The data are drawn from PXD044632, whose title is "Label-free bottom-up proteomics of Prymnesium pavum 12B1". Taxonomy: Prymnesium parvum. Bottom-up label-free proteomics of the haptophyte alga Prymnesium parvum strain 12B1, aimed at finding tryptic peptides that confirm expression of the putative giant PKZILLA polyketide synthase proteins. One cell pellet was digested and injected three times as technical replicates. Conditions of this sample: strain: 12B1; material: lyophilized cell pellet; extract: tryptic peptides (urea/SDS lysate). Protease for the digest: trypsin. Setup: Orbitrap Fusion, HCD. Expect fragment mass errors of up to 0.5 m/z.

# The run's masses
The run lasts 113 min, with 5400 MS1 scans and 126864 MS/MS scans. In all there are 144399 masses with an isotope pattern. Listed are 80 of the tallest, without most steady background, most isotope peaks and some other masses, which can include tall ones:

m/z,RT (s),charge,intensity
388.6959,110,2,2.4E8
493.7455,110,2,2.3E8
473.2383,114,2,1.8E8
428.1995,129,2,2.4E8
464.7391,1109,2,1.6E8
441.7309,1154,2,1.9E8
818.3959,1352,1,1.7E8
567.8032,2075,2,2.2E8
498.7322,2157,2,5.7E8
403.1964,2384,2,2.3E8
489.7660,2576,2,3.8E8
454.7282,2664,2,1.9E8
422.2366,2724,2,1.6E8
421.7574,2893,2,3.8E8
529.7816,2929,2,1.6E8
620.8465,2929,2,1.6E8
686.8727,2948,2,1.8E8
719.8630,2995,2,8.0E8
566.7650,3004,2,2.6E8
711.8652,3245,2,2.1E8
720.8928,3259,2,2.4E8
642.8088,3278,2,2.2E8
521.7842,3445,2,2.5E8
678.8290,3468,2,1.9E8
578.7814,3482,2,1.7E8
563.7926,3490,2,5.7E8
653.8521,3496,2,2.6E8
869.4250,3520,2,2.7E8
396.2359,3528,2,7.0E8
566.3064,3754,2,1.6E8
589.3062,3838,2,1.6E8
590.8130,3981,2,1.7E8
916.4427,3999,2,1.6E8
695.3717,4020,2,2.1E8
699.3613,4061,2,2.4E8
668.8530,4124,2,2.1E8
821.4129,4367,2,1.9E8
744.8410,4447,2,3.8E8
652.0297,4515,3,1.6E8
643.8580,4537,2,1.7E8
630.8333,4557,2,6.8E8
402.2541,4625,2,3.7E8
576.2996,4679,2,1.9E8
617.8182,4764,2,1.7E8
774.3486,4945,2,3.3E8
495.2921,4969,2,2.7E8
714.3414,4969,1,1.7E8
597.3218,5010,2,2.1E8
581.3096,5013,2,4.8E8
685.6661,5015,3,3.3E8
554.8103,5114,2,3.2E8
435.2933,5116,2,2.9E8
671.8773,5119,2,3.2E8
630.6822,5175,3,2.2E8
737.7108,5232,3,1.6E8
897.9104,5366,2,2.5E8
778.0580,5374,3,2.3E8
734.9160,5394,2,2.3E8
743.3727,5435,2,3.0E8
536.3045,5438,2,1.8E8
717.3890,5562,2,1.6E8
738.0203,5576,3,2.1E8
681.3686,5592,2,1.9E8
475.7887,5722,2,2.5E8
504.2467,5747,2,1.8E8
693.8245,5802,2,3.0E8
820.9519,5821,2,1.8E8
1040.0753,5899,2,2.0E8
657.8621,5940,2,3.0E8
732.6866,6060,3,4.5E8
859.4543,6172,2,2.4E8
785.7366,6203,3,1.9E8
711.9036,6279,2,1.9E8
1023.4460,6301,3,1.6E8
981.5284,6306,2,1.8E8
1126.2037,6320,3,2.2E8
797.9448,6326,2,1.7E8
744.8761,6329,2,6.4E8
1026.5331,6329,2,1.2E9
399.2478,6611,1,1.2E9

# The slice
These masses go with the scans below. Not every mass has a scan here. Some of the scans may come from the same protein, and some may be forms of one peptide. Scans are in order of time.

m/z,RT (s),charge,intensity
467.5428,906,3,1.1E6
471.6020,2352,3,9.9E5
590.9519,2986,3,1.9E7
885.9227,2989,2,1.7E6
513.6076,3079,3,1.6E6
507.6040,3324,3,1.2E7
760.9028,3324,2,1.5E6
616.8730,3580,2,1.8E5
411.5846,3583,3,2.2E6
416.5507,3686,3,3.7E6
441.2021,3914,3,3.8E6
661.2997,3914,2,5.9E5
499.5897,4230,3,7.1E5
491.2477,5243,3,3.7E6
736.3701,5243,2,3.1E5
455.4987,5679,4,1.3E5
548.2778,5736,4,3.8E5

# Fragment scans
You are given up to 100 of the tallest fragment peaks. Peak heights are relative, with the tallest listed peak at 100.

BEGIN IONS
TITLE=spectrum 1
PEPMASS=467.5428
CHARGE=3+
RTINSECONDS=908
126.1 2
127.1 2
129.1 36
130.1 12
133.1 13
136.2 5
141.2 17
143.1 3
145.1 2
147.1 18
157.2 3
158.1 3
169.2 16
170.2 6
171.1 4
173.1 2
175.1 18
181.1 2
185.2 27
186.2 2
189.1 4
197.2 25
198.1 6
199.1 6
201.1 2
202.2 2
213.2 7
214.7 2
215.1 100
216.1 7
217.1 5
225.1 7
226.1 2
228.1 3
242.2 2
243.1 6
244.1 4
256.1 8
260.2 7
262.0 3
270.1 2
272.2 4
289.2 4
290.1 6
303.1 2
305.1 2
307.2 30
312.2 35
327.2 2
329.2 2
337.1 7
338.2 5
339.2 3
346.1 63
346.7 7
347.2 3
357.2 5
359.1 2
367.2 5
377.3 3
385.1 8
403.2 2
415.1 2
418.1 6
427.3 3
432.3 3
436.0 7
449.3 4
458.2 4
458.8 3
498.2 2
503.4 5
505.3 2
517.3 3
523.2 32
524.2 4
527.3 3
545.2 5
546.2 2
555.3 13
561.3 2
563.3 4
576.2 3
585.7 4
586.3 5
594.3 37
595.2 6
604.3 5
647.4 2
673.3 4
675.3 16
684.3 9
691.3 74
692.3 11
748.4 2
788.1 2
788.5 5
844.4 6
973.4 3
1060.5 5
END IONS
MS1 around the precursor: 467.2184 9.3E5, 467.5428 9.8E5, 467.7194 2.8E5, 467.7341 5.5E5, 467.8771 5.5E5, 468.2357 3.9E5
Match: LVQSEC[Carbamidomethyl]EGADHR, 0.90
Source protein: MIR domain-containing protein (AB1Y20_000761, A0AB34K5R9)
Fragment annotation: 175.1 [y1]; 185.2 [a2]; 213.2 [b2]; 312.2 [y2]; 427.3 [y3]; 498.2 [y4]; 555.3 [y5]; 684.3 [y6]; 844.4 [y7]; 973.4 [y8]; 1060.5 [y9]

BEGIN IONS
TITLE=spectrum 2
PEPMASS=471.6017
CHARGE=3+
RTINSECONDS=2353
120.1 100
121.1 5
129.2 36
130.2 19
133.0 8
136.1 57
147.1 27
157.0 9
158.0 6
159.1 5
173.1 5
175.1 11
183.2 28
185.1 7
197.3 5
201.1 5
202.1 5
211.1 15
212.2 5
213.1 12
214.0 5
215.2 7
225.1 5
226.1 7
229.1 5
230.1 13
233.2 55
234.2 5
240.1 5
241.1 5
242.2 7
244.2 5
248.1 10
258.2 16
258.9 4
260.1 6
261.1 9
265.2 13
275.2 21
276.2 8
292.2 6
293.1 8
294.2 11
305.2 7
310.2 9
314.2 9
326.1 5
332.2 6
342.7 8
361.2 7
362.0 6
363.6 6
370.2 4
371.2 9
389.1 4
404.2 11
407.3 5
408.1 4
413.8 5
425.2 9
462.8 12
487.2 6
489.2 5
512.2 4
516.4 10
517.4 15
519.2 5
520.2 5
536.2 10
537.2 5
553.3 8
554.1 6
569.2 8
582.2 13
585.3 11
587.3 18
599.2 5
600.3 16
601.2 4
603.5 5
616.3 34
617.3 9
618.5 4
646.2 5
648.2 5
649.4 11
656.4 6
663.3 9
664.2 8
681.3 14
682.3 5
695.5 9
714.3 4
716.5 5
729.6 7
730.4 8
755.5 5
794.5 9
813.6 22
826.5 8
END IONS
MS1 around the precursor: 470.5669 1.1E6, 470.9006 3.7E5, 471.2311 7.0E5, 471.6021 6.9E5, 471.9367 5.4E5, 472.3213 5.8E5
Match: HHSPGAPIVLVGTK, 0.99
Source protein: Uncharacterized protein (AB1Y20_012875, A0AB34ILZ6)
Fragment annotation: 129.2 [y1-H2O]; 147.1 [y1]; 230.1 [b4²⁺ or y2-H2O]; 248.1 [y2]; 275.2 [b2]; 294.2 [b6²⁺]; 305.2 [y3]; 342.7 [b7²⁺]; 404.2 [y4]; 413.8 [y8²⁺]; 517.4 [y5]; 569.2 [b6-H2O]; 587.3 [b6]; 616.3 [y6]; 617.3 [y6 isotope]; 729.6 [y7]; 826.5 [y8]

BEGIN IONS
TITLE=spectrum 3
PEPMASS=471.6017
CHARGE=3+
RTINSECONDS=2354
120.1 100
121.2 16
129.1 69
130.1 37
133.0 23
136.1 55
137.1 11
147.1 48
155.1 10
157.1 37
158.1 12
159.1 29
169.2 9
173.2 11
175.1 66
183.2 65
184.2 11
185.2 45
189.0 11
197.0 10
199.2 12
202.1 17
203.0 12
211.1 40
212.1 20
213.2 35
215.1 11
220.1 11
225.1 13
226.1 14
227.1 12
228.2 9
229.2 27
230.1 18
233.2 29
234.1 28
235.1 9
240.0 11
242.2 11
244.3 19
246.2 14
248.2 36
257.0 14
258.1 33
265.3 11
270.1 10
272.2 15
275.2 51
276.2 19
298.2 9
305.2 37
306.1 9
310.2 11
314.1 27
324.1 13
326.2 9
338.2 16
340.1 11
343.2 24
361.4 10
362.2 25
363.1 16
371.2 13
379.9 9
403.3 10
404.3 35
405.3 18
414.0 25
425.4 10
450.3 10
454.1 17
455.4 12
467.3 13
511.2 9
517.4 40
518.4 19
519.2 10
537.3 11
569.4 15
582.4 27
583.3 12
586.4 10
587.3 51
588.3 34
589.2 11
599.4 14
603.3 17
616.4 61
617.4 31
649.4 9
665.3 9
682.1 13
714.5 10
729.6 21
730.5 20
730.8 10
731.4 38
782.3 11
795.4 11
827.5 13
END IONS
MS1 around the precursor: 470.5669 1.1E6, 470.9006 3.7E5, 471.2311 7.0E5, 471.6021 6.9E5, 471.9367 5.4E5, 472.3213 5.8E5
Same precursor as scan 2 and at about the same time. Recurring here: that scan's y1, y2, y3, y4, y5, y6, y7 and y8²⁺.
Match: HHSPGAPIVLVGTK, 0.99
Source protein: Uncharacterized protein (AB1Y20_012875, A0AB34ILZ6)
Fragment annotation: 129.1 [y1-H2O]; 147.1 [y1]; 248.2 [y2]; 275.2 [b2]; 305.2 [y3]; 362.2 [b3]; 404.3 [y4]; 414.0 [y8²⁺]; 517.4 [y5]; 518.4 [y5 isotope]; 587.3 [b6]; 599.4 [y6-NH3]; 616.4 [y6]; 617.4 [y6 isotope]; 729.6 [y7]

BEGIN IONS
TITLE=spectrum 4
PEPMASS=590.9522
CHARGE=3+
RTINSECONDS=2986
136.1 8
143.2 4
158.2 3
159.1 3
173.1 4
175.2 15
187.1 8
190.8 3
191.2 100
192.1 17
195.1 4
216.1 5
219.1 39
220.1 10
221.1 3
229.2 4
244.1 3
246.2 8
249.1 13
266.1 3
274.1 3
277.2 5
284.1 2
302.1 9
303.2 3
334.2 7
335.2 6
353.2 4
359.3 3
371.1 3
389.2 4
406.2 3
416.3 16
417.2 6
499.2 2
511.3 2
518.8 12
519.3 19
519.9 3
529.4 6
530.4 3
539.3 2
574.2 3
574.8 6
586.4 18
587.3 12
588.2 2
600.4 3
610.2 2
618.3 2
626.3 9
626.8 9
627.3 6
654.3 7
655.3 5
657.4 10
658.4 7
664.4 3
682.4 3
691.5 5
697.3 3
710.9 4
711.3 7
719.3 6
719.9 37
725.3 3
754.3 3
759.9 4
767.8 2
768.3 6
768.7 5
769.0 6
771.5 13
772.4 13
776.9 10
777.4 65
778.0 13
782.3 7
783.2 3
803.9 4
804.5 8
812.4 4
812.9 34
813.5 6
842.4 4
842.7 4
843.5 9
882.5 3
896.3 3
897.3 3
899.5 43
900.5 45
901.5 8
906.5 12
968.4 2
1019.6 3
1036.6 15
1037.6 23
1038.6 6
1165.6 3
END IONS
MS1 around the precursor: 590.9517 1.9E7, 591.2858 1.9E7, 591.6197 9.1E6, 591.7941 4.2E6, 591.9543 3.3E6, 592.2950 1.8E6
Match: FADGESQHGANAGLGIAR, 0.99
Source protein: Plant heme peroxidase family profile domain-containing protein (AB1Y20_001053, A0AB34K9R8)
Fragment annotation: 175.2 [y1]; 191.2 [a2]; 219.1 [b2]; 229.2 [y2-NH3]; 246.2 [y2]; 334.2 [b3]; 359.3 [y3]; 416.3 [y4]; 417.2 [y4 isotope]; 518.8 [y11²⁺]; 529.4 [y5]; 530.4 [y5 isotope]; 586.4 [y6]; 626.3 [y13²⁺]; 657.4 [y7]; 719.3 [y15²⁺]; 771.5 [y8]; 776.9 [y16²⁺]; 812.4 [y17²⁺]; 899.5 [y10]; 1036.6 [y11]

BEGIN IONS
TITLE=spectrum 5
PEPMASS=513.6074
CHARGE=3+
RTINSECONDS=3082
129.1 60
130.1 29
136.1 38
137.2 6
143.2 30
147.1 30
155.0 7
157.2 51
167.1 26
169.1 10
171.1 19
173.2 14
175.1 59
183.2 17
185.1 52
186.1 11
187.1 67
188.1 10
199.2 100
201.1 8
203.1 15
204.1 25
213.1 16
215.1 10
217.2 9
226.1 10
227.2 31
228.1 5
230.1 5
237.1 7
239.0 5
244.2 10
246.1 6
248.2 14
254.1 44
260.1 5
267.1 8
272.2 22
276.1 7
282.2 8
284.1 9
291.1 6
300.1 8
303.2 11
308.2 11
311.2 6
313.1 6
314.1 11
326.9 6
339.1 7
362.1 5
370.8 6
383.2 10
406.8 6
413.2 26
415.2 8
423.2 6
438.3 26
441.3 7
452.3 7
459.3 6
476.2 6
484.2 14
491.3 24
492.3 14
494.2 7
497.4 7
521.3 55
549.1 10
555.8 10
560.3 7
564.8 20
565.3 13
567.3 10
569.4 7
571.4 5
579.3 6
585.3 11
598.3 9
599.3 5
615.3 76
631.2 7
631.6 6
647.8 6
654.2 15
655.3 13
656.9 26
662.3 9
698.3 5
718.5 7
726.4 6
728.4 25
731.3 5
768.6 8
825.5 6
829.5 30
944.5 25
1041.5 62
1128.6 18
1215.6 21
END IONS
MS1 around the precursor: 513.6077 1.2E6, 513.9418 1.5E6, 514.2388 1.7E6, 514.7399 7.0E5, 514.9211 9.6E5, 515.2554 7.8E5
Match: ILPSSPDTLTTHTR, 0.99
Source protein: MIR domain-containing protein (AB1Y20_000761, A0AB34K5R9)
Fragment annotation: 157.2 [y1-H2O]; 175.1 [y1]; 199.2 [a2]; 227.2 [b2]; 276.1 [y2]; 308.2 [y5²⁺]; 413.2 [y3]; 415.2 [y7²⁺]; 438.3 [y12³⁺]; 521.3 [y9²⁺]; 564.8 [y10²⁺]; 567.3 [a6]; 615.3 [y5]; 647.8 [y12-H2O²⁺]; 656.9 [y12²⁺]; 728.4 [y6]; 829.5 [y7]; 944.5 [y8]; 1041.5 [y9]; 1128.6 [y10]; 1215.6 [y11]

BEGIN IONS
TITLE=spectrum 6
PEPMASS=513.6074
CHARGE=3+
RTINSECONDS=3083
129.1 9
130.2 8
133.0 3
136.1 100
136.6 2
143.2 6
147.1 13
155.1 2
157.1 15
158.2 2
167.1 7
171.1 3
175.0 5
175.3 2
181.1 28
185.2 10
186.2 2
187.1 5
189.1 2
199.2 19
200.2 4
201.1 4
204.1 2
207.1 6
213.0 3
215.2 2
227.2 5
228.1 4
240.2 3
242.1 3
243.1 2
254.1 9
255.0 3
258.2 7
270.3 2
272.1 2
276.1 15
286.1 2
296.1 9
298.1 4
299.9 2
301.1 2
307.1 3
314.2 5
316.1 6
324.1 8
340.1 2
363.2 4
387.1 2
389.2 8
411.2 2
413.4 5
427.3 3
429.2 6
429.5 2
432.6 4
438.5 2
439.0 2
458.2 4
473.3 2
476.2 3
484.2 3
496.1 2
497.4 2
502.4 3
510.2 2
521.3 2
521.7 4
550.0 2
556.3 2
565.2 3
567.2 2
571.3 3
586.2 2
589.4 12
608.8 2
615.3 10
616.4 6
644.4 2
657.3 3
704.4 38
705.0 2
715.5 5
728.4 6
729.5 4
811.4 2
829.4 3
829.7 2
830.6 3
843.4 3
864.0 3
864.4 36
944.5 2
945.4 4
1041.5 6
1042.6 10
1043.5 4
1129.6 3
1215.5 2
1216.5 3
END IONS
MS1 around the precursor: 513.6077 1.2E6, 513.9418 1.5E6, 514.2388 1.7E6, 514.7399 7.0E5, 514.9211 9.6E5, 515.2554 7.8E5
The same precursor as scan 5 and at about the same time. Recurring here: scan 5's b2, y1, y2, y3, y5, y6, y7 and y9.
Match: ILPSSPDTLTTHTR, 0.99
Source protein: MIR domain-containing protein (AB1Y20_000761, A0AB34K5R9)
Fragment annotation: 157.1 [y1-H2O]; 175.0 [y1]; 199.2 [a2]; 227.2 [b2]; 276.1 [y2]; 296.1 [a3]; 324.1 [b3]; 413.4 [y3]; 615.3 [y5]; 704.4 [y13-H2O²⁺]; 728.4 [y6]; 729.5 [y6 isotope]; 829.4 [y7]; 1041.5 [y9]

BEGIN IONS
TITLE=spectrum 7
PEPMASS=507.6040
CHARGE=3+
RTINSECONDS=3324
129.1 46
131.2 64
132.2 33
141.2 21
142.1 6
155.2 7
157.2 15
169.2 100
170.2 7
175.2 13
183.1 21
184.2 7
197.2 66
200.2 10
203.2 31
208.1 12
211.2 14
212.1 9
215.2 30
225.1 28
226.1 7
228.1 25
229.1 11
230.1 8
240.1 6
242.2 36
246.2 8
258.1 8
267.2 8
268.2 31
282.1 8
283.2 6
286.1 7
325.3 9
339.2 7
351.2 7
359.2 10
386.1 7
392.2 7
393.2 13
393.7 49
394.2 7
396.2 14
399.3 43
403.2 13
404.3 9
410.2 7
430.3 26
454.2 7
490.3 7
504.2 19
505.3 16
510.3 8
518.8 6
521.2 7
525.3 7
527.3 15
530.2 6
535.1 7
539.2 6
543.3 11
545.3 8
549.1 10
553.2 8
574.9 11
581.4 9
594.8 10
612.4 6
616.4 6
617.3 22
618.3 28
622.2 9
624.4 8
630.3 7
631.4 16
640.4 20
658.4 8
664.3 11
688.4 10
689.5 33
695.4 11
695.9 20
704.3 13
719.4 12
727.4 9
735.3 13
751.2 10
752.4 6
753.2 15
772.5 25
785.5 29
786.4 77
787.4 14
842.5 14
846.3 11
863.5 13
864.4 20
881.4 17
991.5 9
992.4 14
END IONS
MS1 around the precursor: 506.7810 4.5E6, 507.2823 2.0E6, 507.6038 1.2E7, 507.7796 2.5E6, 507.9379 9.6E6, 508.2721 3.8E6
Match: LQENGHDSLKPVAI, 0.99
Source protein: Plant heme peroxidase family profile domain-containing protein (AB1Y20_001053, A0AB34K9R8)
Fragment annotation: 132.2 [y1]; 203.2 [y2]; 225.1 [b2-NH3]; 242.2 [b2]; 399.3 [y4]; 490.3 [y9²⁺]; 518.8 [y10²⁺]; 525.3 [b5-NH3]; 527.3 [y5]; 640.4 [y6 or y12²⁺]; 695.4 [b13²⁺ or y13-H2O²⁺]; 704.3 [y13²⁺]; 727.4 [y7]; 842.5 [y8]; 881.4 [b8]

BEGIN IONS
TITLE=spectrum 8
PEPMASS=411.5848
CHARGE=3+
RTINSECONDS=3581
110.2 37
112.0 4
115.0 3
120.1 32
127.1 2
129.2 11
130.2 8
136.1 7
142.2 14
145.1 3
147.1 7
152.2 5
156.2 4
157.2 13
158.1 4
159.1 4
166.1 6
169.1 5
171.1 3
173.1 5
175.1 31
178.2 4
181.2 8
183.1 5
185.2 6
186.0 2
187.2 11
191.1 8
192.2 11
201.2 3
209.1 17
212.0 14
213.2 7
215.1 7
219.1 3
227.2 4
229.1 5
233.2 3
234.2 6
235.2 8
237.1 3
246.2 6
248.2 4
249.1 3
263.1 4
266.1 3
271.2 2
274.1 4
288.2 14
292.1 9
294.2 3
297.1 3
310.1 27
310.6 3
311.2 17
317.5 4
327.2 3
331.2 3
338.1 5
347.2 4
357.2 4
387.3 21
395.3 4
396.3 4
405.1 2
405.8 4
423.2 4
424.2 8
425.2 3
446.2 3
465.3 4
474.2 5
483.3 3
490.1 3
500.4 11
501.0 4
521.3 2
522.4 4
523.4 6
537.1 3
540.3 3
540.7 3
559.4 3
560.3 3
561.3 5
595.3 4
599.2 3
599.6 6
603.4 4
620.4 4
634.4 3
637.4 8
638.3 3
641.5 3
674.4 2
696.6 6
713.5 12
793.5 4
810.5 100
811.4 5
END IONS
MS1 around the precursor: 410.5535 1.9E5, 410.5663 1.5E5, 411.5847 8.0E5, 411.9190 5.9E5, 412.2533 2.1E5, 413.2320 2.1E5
Match: LTAHPNVLVLR, 0.99
Source protein: Imidazole acetol-phosphate transaminase (AB1Y20_019161, A0AB34JTP3)
Fragment annotation: 110.2 [imm(H)]; 175.1 [y1]; 187.2 [a2]; 212.0 [b4²⁺]; 215.1 [b2]; 288.2 [y2]; 387.3 [y3]; 423.2 [b4]; 500.4 [y4]; 634.4 [b6]; 713.5 [y6]; 810.5 [y7]; 811.4 [y7 isotope]

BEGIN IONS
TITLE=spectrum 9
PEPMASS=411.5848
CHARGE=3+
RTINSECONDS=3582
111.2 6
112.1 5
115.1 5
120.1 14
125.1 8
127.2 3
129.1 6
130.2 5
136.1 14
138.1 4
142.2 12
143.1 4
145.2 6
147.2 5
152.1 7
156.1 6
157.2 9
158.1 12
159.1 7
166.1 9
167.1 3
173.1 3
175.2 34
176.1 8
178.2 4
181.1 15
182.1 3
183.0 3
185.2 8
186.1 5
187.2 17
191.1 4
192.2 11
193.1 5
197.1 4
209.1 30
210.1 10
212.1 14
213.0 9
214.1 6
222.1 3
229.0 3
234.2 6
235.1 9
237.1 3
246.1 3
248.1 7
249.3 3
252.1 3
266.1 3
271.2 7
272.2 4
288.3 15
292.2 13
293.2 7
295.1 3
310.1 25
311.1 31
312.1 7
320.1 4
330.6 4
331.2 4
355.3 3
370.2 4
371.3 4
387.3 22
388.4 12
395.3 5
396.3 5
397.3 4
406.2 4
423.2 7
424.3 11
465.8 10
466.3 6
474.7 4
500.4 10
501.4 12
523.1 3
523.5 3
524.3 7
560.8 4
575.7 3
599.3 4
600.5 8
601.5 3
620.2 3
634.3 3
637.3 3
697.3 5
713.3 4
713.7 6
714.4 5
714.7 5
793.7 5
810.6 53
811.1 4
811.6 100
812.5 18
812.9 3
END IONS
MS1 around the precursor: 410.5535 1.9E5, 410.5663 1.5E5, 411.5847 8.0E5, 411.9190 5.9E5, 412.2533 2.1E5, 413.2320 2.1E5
The same precursor as scan 8 and at about the same time. Recurring here: that scan's b4, b4²⁺, b6, y1, y2, y3, y4 and y7.
Match: LTAHPNVLVLR, 0.99
Source protein: Imidazole acetol-phosphate transaminase (AB1Y20_019161, A0AB34JTP3)
Fragment annotation: 157.2 [y1-H2O]; 158.1 [y1-NH3]; 175.2 [y1]; 187.2 [a2]; 212.1 [b4²⁺]; 288.3 [y2]; 387.3 [y3]; 423.2 [b4]; 500.4 [y4]; 634.3 [b6]; 810.6 [y7]

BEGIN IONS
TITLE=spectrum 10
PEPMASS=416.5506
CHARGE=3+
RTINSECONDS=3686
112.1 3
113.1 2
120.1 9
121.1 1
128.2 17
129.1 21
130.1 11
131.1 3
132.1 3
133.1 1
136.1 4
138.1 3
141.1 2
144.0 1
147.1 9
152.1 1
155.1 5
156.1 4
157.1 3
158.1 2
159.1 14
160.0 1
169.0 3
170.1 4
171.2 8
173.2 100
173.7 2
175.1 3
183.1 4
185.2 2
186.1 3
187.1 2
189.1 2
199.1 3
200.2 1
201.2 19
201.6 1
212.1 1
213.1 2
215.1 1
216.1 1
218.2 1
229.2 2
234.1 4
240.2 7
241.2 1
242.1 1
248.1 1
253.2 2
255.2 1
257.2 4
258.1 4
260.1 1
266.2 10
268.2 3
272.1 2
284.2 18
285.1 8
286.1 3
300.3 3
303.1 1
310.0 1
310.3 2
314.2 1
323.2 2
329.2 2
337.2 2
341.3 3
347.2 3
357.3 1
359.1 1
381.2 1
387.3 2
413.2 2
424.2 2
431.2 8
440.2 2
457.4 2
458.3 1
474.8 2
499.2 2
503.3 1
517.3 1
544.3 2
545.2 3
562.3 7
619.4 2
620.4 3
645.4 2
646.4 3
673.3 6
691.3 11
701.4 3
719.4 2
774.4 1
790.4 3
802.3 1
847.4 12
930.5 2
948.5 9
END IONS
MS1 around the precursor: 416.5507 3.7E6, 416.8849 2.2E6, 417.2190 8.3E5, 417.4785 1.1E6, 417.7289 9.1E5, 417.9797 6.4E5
Match: TVVTGVEMFHK, 0.99
Source protein: Elongation factor Tu (AB1Y20_009925, A0AB34K1T4)
Fragment annotation: 120.1 [imm(F)]; 129.1 [y1-H2O]; 147.1 [y1]; 173.2 [a2]; 183.1 [b2-H2O]; 201.2 [b2]; 266.2 [y2-H2O]; 284.2 [y2]; 300.3 [b3]; 413.2 [y3-H2O]; 424.2 [y7²⁺]; 431.2 [y3]; 440.2 [b5-H2O]; 474.8 [y8²⁺]; 545.2 [y4-NH3]; 562.3 [y4]; 673.3 [y5-H2O]; 691.3 [y5]; 790.4 [y6]; 847.4 [y7]; 948.5 [y8]

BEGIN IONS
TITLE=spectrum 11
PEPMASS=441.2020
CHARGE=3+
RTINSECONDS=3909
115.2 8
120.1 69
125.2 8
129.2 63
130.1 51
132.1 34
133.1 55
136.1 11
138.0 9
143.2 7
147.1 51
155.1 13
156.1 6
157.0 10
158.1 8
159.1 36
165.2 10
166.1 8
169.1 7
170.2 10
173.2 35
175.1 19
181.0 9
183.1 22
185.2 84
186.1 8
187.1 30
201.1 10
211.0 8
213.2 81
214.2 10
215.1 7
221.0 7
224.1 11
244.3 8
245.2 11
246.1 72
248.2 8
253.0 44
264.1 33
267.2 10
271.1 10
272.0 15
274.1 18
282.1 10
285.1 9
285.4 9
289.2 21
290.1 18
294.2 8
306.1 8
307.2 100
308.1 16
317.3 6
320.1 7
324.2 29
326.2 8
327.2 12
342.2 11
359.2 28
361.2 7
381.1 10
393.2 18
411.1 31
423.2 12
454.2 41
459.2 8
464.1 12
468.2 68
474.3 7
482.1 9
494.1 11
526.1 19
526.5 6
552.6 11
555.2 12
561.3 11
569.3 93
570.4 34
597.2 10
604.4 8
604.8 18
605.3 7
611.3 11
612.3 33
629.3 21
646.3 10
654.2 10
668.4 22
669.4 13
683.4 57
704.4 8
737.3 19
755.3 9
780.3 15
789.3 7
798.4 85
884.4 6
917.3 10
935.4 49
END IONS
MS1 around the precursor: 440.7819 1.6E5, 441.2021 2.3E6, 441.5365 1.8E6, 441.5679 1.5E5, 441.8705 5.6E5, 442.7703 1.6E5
Match: LSWHDAGTFC[Carbamidomethyl]K, 0.99
Source protein: Plant heme peroxidase family profile domain-containing protein (AB1Y20_001053, A0AB34K9R8)
Fragment annotation: 120.1 [imm(F)]; 129.2 [y1-H2O]; 147.1 [y1]; 159.1 [imm(W)]; 173.2 [a2]; 183.1 [b2-H2O]; 201.1 [b2]; 289.2 [y2-H2O]; 307.2 [y2]; 320.1 [b5²⁺]; 342.2 [y6²⁺]; 359.2 [a3]; 454.2 [y3]; 459.2 [y8-H2O²⁺]; 468.2 [y8²⁺]; 555.2 [y4]; 561.3 [y9²⁺]; 604.8 [y10²⁺]; 612.3 [y5]; 683.4 [y6]; 798.4 [y7]; 935.4 [y8]

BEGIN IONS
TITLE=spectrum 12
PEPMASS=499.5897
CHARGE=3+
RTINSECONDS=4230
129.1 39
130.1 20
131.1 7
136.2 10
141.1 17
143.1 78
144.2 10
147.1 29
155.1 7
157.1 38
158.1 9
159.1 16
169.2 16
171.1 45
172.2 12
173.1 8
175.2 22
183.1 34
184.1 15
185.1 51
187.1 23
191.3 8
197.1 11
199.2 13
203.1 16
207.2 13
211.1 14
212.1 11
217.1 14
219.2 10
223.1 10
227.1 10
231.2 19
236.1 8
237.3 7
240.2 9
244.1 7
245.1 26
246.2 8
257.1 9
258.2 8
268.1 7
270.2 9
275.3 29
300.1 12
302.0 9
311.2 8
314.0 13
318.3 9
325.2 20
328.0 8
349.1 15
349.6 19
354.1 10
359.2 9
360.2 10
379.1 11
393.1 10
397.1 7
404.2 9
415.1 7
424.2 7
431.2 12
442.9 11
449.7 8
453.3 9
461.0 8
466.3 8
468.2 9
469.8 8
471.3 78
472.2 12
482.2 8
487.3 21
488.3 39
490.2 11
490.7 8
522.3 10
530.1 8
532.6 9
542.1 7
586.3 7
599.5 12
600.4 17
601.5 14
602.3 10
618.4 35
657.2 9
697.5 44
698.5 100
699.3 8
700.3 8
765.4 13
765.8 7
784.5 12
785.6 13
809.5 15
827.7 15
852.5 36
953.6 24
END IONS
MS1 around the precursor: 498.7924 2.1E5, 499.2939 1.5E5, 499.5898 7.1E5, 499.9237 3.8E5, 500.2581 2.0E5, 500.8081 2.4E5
Match: IADDETSFFPVKK, 0.99
Source protein: MIR domain-containing protein (AB1Y20_000761, A0AB34K5R9)
Fragment annotation: 129.1 [y1-H2O]; 147.1 [y1]; 157.1 [a2]; 185.1 [b2]; 236.1 [y4²⁺]; 275.3 [y2]; 300.1 [b3]; 397.1 [b4-H2O]; 415.1 [b4]; 471.3 [y4]; 472.2 [y4 isotope]; 599.5 [y10²⁺]; 600.4 [y5-H2O]; 618.4 [y5]; 765.4 [y6]; 852.5 [y7]; 953.6 [y8]

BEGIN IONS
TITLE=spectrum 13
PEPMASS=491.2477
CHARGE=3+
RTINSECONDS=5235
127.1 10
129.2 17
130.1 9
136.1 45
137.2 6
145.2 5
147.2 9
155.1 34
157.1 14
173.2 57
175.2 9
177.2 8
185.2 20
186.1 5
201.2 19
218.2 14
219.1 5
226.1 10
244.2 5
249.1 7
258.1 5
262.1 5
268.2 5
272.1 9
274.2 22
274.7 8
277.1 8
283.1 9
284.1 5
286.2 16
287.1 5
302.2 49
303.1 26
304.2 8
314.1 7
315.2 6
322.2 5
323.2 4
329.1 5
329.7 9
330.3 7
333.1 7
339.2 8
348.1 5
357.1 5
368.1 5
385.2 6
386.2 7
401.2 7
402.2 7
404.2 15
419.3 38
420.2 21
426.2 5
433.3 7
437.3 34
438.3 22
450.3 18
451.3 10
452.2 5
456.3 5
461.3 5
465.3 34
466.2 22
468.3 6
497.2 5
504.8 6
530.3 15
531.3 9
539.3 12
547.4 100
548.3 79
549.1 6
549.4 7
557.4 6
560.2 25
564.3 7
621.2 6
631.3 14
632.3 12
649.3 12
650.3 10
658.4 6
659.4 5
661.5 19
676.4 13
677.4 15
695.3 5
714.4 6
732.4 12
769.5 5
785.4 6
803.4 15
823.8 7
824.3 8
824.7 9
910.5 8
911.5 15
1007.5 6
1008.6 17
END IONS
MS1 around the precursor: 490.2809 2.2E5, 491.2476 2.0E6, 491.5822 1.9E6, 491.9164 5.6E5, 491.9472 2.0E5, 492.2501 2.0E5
Match: PGFYPSFEPFRK, 0.99
Source protein: Chloroplast light harvesting protein (AB1Y20_004075, A0AB34J8U7)
Fragment annotation: 127.1 [a2]; 136.1 [imm(Y)]; 147.2 [y1]; 155.1 [b2]; 274.2 [a3 or y4²⁺]; 286.2 [y2-NH3]; 302.2 [b3]; 433.3 [y3-NH3]; 437.3 [a4]; 450.3 [y3]; 465.3 [b4]; 530.3 [y4-NH3]; 547.4 [y4]; 631.3 [b6-H2O]; 649.3 [b6]; 658.4 [y5-H2O]; 676.4 [y5]; 910.5 [y7]; 1007.5 [y8]

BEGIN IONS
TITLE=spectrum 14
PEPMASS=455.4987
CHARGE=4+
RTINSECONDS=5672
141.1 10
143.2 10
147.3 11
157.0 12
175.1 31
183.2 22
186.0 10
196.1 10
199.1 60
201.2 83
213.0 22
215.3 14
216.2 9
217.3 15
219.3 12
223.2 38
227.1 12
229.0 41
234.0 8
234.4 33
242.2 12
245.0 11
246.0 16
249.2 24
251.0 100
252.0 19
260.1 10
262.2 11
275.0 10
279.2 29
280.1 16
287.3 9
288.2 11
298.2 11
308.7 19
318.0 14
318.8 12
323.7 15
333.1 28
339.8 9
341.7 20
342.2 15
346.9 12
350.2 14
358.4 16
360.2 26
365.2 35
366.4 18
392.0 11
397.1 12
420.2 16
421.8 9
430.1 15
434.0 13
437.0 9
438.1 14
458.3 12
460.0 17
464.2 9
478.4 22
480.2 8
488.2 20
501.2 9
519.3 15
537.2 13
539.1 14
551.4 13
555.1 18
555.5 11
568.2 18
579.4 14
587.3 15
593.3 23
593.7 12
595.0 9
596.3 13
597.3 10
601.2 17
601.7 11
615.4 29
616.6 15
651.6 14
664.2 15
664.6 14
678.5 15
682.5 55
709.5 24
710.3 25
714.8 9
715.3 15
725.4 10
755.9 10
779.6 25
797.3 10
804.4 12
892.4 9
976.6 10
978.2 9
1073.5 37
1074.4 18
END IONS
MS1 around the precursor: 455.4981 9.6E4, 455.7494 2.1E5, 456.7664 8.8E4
Match: LLDYIKPDFVHIMSK, 0.99
Source protein: ABC transporter domain-containing protein (AB1Y20_015741, A0AB34K1U0)
Fragment annotation: 147.3 [y1]; 199.1 [a2]; 227.1 [b2]; 234.4 [y2]; 342.2 [b3]; 365.2 [y3]; 478.4 [y4]; 601.7 [y10²⁺]; 615.4 [y5]; 616.6 [y5 isotope]; 797.3 [y13²⁺]; 976.6 [y8]; 1073.5 [y9]; 1074.4 [y9 isotope]

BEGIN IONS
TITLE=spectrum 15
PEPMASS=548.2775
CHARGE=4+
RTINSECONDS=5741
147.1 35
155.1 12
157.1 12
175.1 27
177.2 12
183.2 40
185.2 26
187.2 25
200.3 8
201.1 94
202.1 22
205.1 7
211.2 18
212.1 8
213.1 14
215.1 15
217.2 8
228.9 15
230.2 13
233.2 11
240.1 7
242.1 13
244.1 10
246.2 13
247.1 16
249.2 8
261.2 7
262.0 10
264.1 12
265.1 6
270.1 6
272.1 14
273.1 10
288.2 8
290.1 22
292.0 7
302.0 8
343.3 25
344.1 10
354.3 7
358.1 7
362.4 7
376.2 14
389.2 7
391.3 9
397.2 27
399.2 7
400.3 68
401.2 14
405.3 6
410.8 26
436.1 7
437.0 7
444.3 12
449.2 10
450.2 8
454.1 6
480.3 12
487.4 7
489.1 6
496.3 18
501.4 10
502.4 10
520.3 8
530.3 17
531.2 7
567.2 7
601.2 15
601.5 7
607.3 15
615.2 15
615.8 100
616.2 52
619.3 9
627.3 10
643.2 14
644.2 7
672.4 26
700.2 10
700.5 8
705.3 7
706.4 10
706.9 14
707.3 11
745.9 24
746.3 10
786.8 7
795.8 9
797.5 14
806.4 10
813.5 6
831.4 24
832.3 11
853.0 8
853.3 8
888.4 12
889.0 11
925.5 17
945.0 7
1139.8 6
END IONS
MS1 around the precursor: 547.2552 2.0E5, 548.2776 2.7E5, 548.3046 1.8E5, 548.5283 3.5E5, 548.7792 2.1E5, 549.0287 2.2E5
Match: FGPIADVFLPMDRDTDKPR, 0.99
Source protein: RRM domain-containing protein (AB1Y20_005383, A0AB34J6D3)
Fragment annotation: 157.1 [y1-H2O]; 175.1 [y1]; 187.2 [b2-H2O]; 201.1 [y3²⁺]; 205.1 [b2]; 272.1 [y2]; 302.0 [b3]; 397.2 [b4-H2O]; 400.3 [y3]; 401.2 [y3 isotope]; 567.2 [y9²⁺]; 601.2 [b6]; 615.8 [y10²⁺]; 616.2 [y5]; 672.4 [y11²⁺ or a7]; 700.2 [b7]; 745.9 [y12²⁺]; 795.8 [y13²⁺]; 853.0 [y14²⁺]; 888.4 [y15²⁺]; 945.0 [y16²⁺]

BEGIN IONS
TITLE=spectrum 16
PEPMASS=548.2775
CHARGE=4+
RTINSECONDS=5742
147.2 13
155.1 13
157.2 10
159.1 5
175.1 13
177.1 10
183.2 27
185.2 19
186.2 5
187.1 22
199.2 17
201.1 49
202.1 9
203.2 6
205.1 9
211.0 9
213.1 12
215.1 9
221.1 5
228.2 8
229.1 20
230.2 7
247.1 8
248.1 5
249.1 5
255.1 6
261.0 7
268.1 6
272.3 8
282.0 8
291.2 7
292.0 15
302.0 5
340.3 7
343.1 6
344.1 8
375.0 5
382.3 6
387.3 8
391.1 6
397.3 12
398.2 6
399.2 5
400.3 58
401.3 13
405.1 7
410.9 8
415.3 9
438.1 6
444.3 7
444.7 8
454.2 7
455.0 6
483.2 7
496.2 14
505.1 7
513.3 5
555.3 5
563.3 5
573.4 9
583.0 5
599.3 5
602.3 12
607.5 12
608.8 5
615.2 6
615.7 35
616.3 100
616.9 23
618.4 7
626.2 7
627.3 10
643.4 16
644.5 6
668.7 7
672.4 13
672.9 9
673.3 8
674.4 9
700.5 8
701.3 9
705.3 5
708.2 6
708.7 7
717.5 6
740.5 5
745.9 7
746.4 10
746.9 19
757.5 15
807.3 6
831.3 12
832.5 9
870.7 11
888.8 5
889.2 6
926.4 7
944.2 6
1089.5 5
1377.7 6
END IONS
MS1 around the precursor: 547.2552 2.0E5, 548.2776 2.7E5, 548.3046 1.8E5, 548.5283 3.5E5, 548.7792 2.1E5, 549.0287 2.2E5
The same precursor as scan 15 and at about the same time. Recurring here: scan 15's b7, y1, y2, y3, y3²⁺, y5, y10²⁺ and y12²⁺.
Match: FGPIADVFLPMDRDTDKPR, 0.99
Source protein: RRM domain-containing protein (AB1Y20_005383, A0AB34J6D3)
Fragment annotation: 157.2 [y1-H2O]; 175.1 [y1]; 177.1 [a2]; 187.1 [b2-H2O]; 201.1 [y3²⁺]; 205.1 [b2]; 272.3 [y2]; 302.0 [b3]; 382.3 [y3-H2O]; 397.3 [b4-H2O]; 400.3 [y3]; 401.3 [y3 isotope]; 410.9 [y10³⁺]; 415.3 [b4]; 599.3 [y5-NH3]; 615.7 [y10²⁺]; 616.3 [y5]; 643.4 [b12-H2O²⁺]; 672.4 [y11²⁺ or a7]; 700.5 [b7]; 746.4 [y12²⁺]

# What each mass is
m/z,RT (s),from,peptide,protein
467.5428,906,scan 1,LVQSEC[Carbamidomethyl]EGADHR,MIR domain-containing protein (A0AB34K5R9)
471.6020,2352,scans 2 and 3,HHSPGAPIVLVGTK,Uncharacterized protein (A0AB34ILZ6)
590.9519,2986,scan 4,FADGESQHGANAGLGIAR,Plant heme peroxidase family profile domain-containing protein (A0AB34K9R8)
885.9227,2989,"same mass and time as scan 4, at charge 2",FADGESQHGANAGLGIAR,Plant heme peroxidase family profile domain-containing protein (A0AB34K9R8)
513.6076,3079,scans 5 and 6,ILPSSPDTLTTHTR,MIR domain-containing protein (A0AB34K5R9)
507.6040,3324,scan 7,LQENGHDSLKPVAI,Plant heme peroxidase family profile domain-containing protein (A0AB34K9R8)
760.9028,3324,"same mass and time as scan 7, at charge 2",LQENGHDSLKPVAI,Plant heme peroxidase family profile domain-containing protein (A0AB34K9R8)
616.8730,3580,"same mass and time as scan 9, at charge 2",LTAHPNVLVLR,Imidazole acetol-phosphate transaminase (A0AB34JTP3)
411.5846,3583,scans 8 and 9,LTAHPNVLVLR,Imidazole acetol-phosphate transaminase (A0AB34JTP3)
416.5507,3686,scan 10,TVVTGVEMFHK,Elongation factor Tu (A0AB34K1T4)
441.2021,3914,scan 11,LSWHDAGTFC[Carbamidomethyl]K,Plant heme peroxidase family profile domain-containing protein (A0AB34K9R8)
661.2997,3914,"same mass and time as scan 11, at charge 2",LSWHDAGTFC[Carbamidomethyl]K,Plant heme peroxidase family profile domain-containing protein (A0AB34K9R8)
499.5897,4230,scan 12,IADDETSFFPVKK,MIR domain-containing protein (A0AB34K5R9)
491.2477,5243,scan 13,PGFYPSFEPFRK,Chloroplast light harvesting protein (A0AB34J8U7)
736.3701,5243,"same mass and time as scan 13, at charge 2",PGFYPSFEPFRK,Chloroplast light harvesting protein (A0AB34J8U7)
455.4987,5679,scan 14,LLDYIKPDFVHIMSK,ABC transporter domain-containing protein (A0AB34K1U0)
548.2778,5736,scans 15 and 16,FGPIADVFLPMDRDTDKPR,RRM domain-containing protein (A0AB34J6D3)

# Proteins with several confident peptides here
- Scans 1, 5, 6 and 12: 3 peptides of MIR domain-containing protein (AB1Y20_000761, A0AB34K5R9). These scans cover residues 1698-1711, 1996-2007 and 2533-2545 of its 2629 residues.
- Scans 4, 7 and 11: 3 peptides of Plant heme peroxidase family profile domain-containing protein (AB1Y20_001053, A0AB34K9R8). These scans cover residues 61-71, 90-107 and 290-303 of its 303 residues.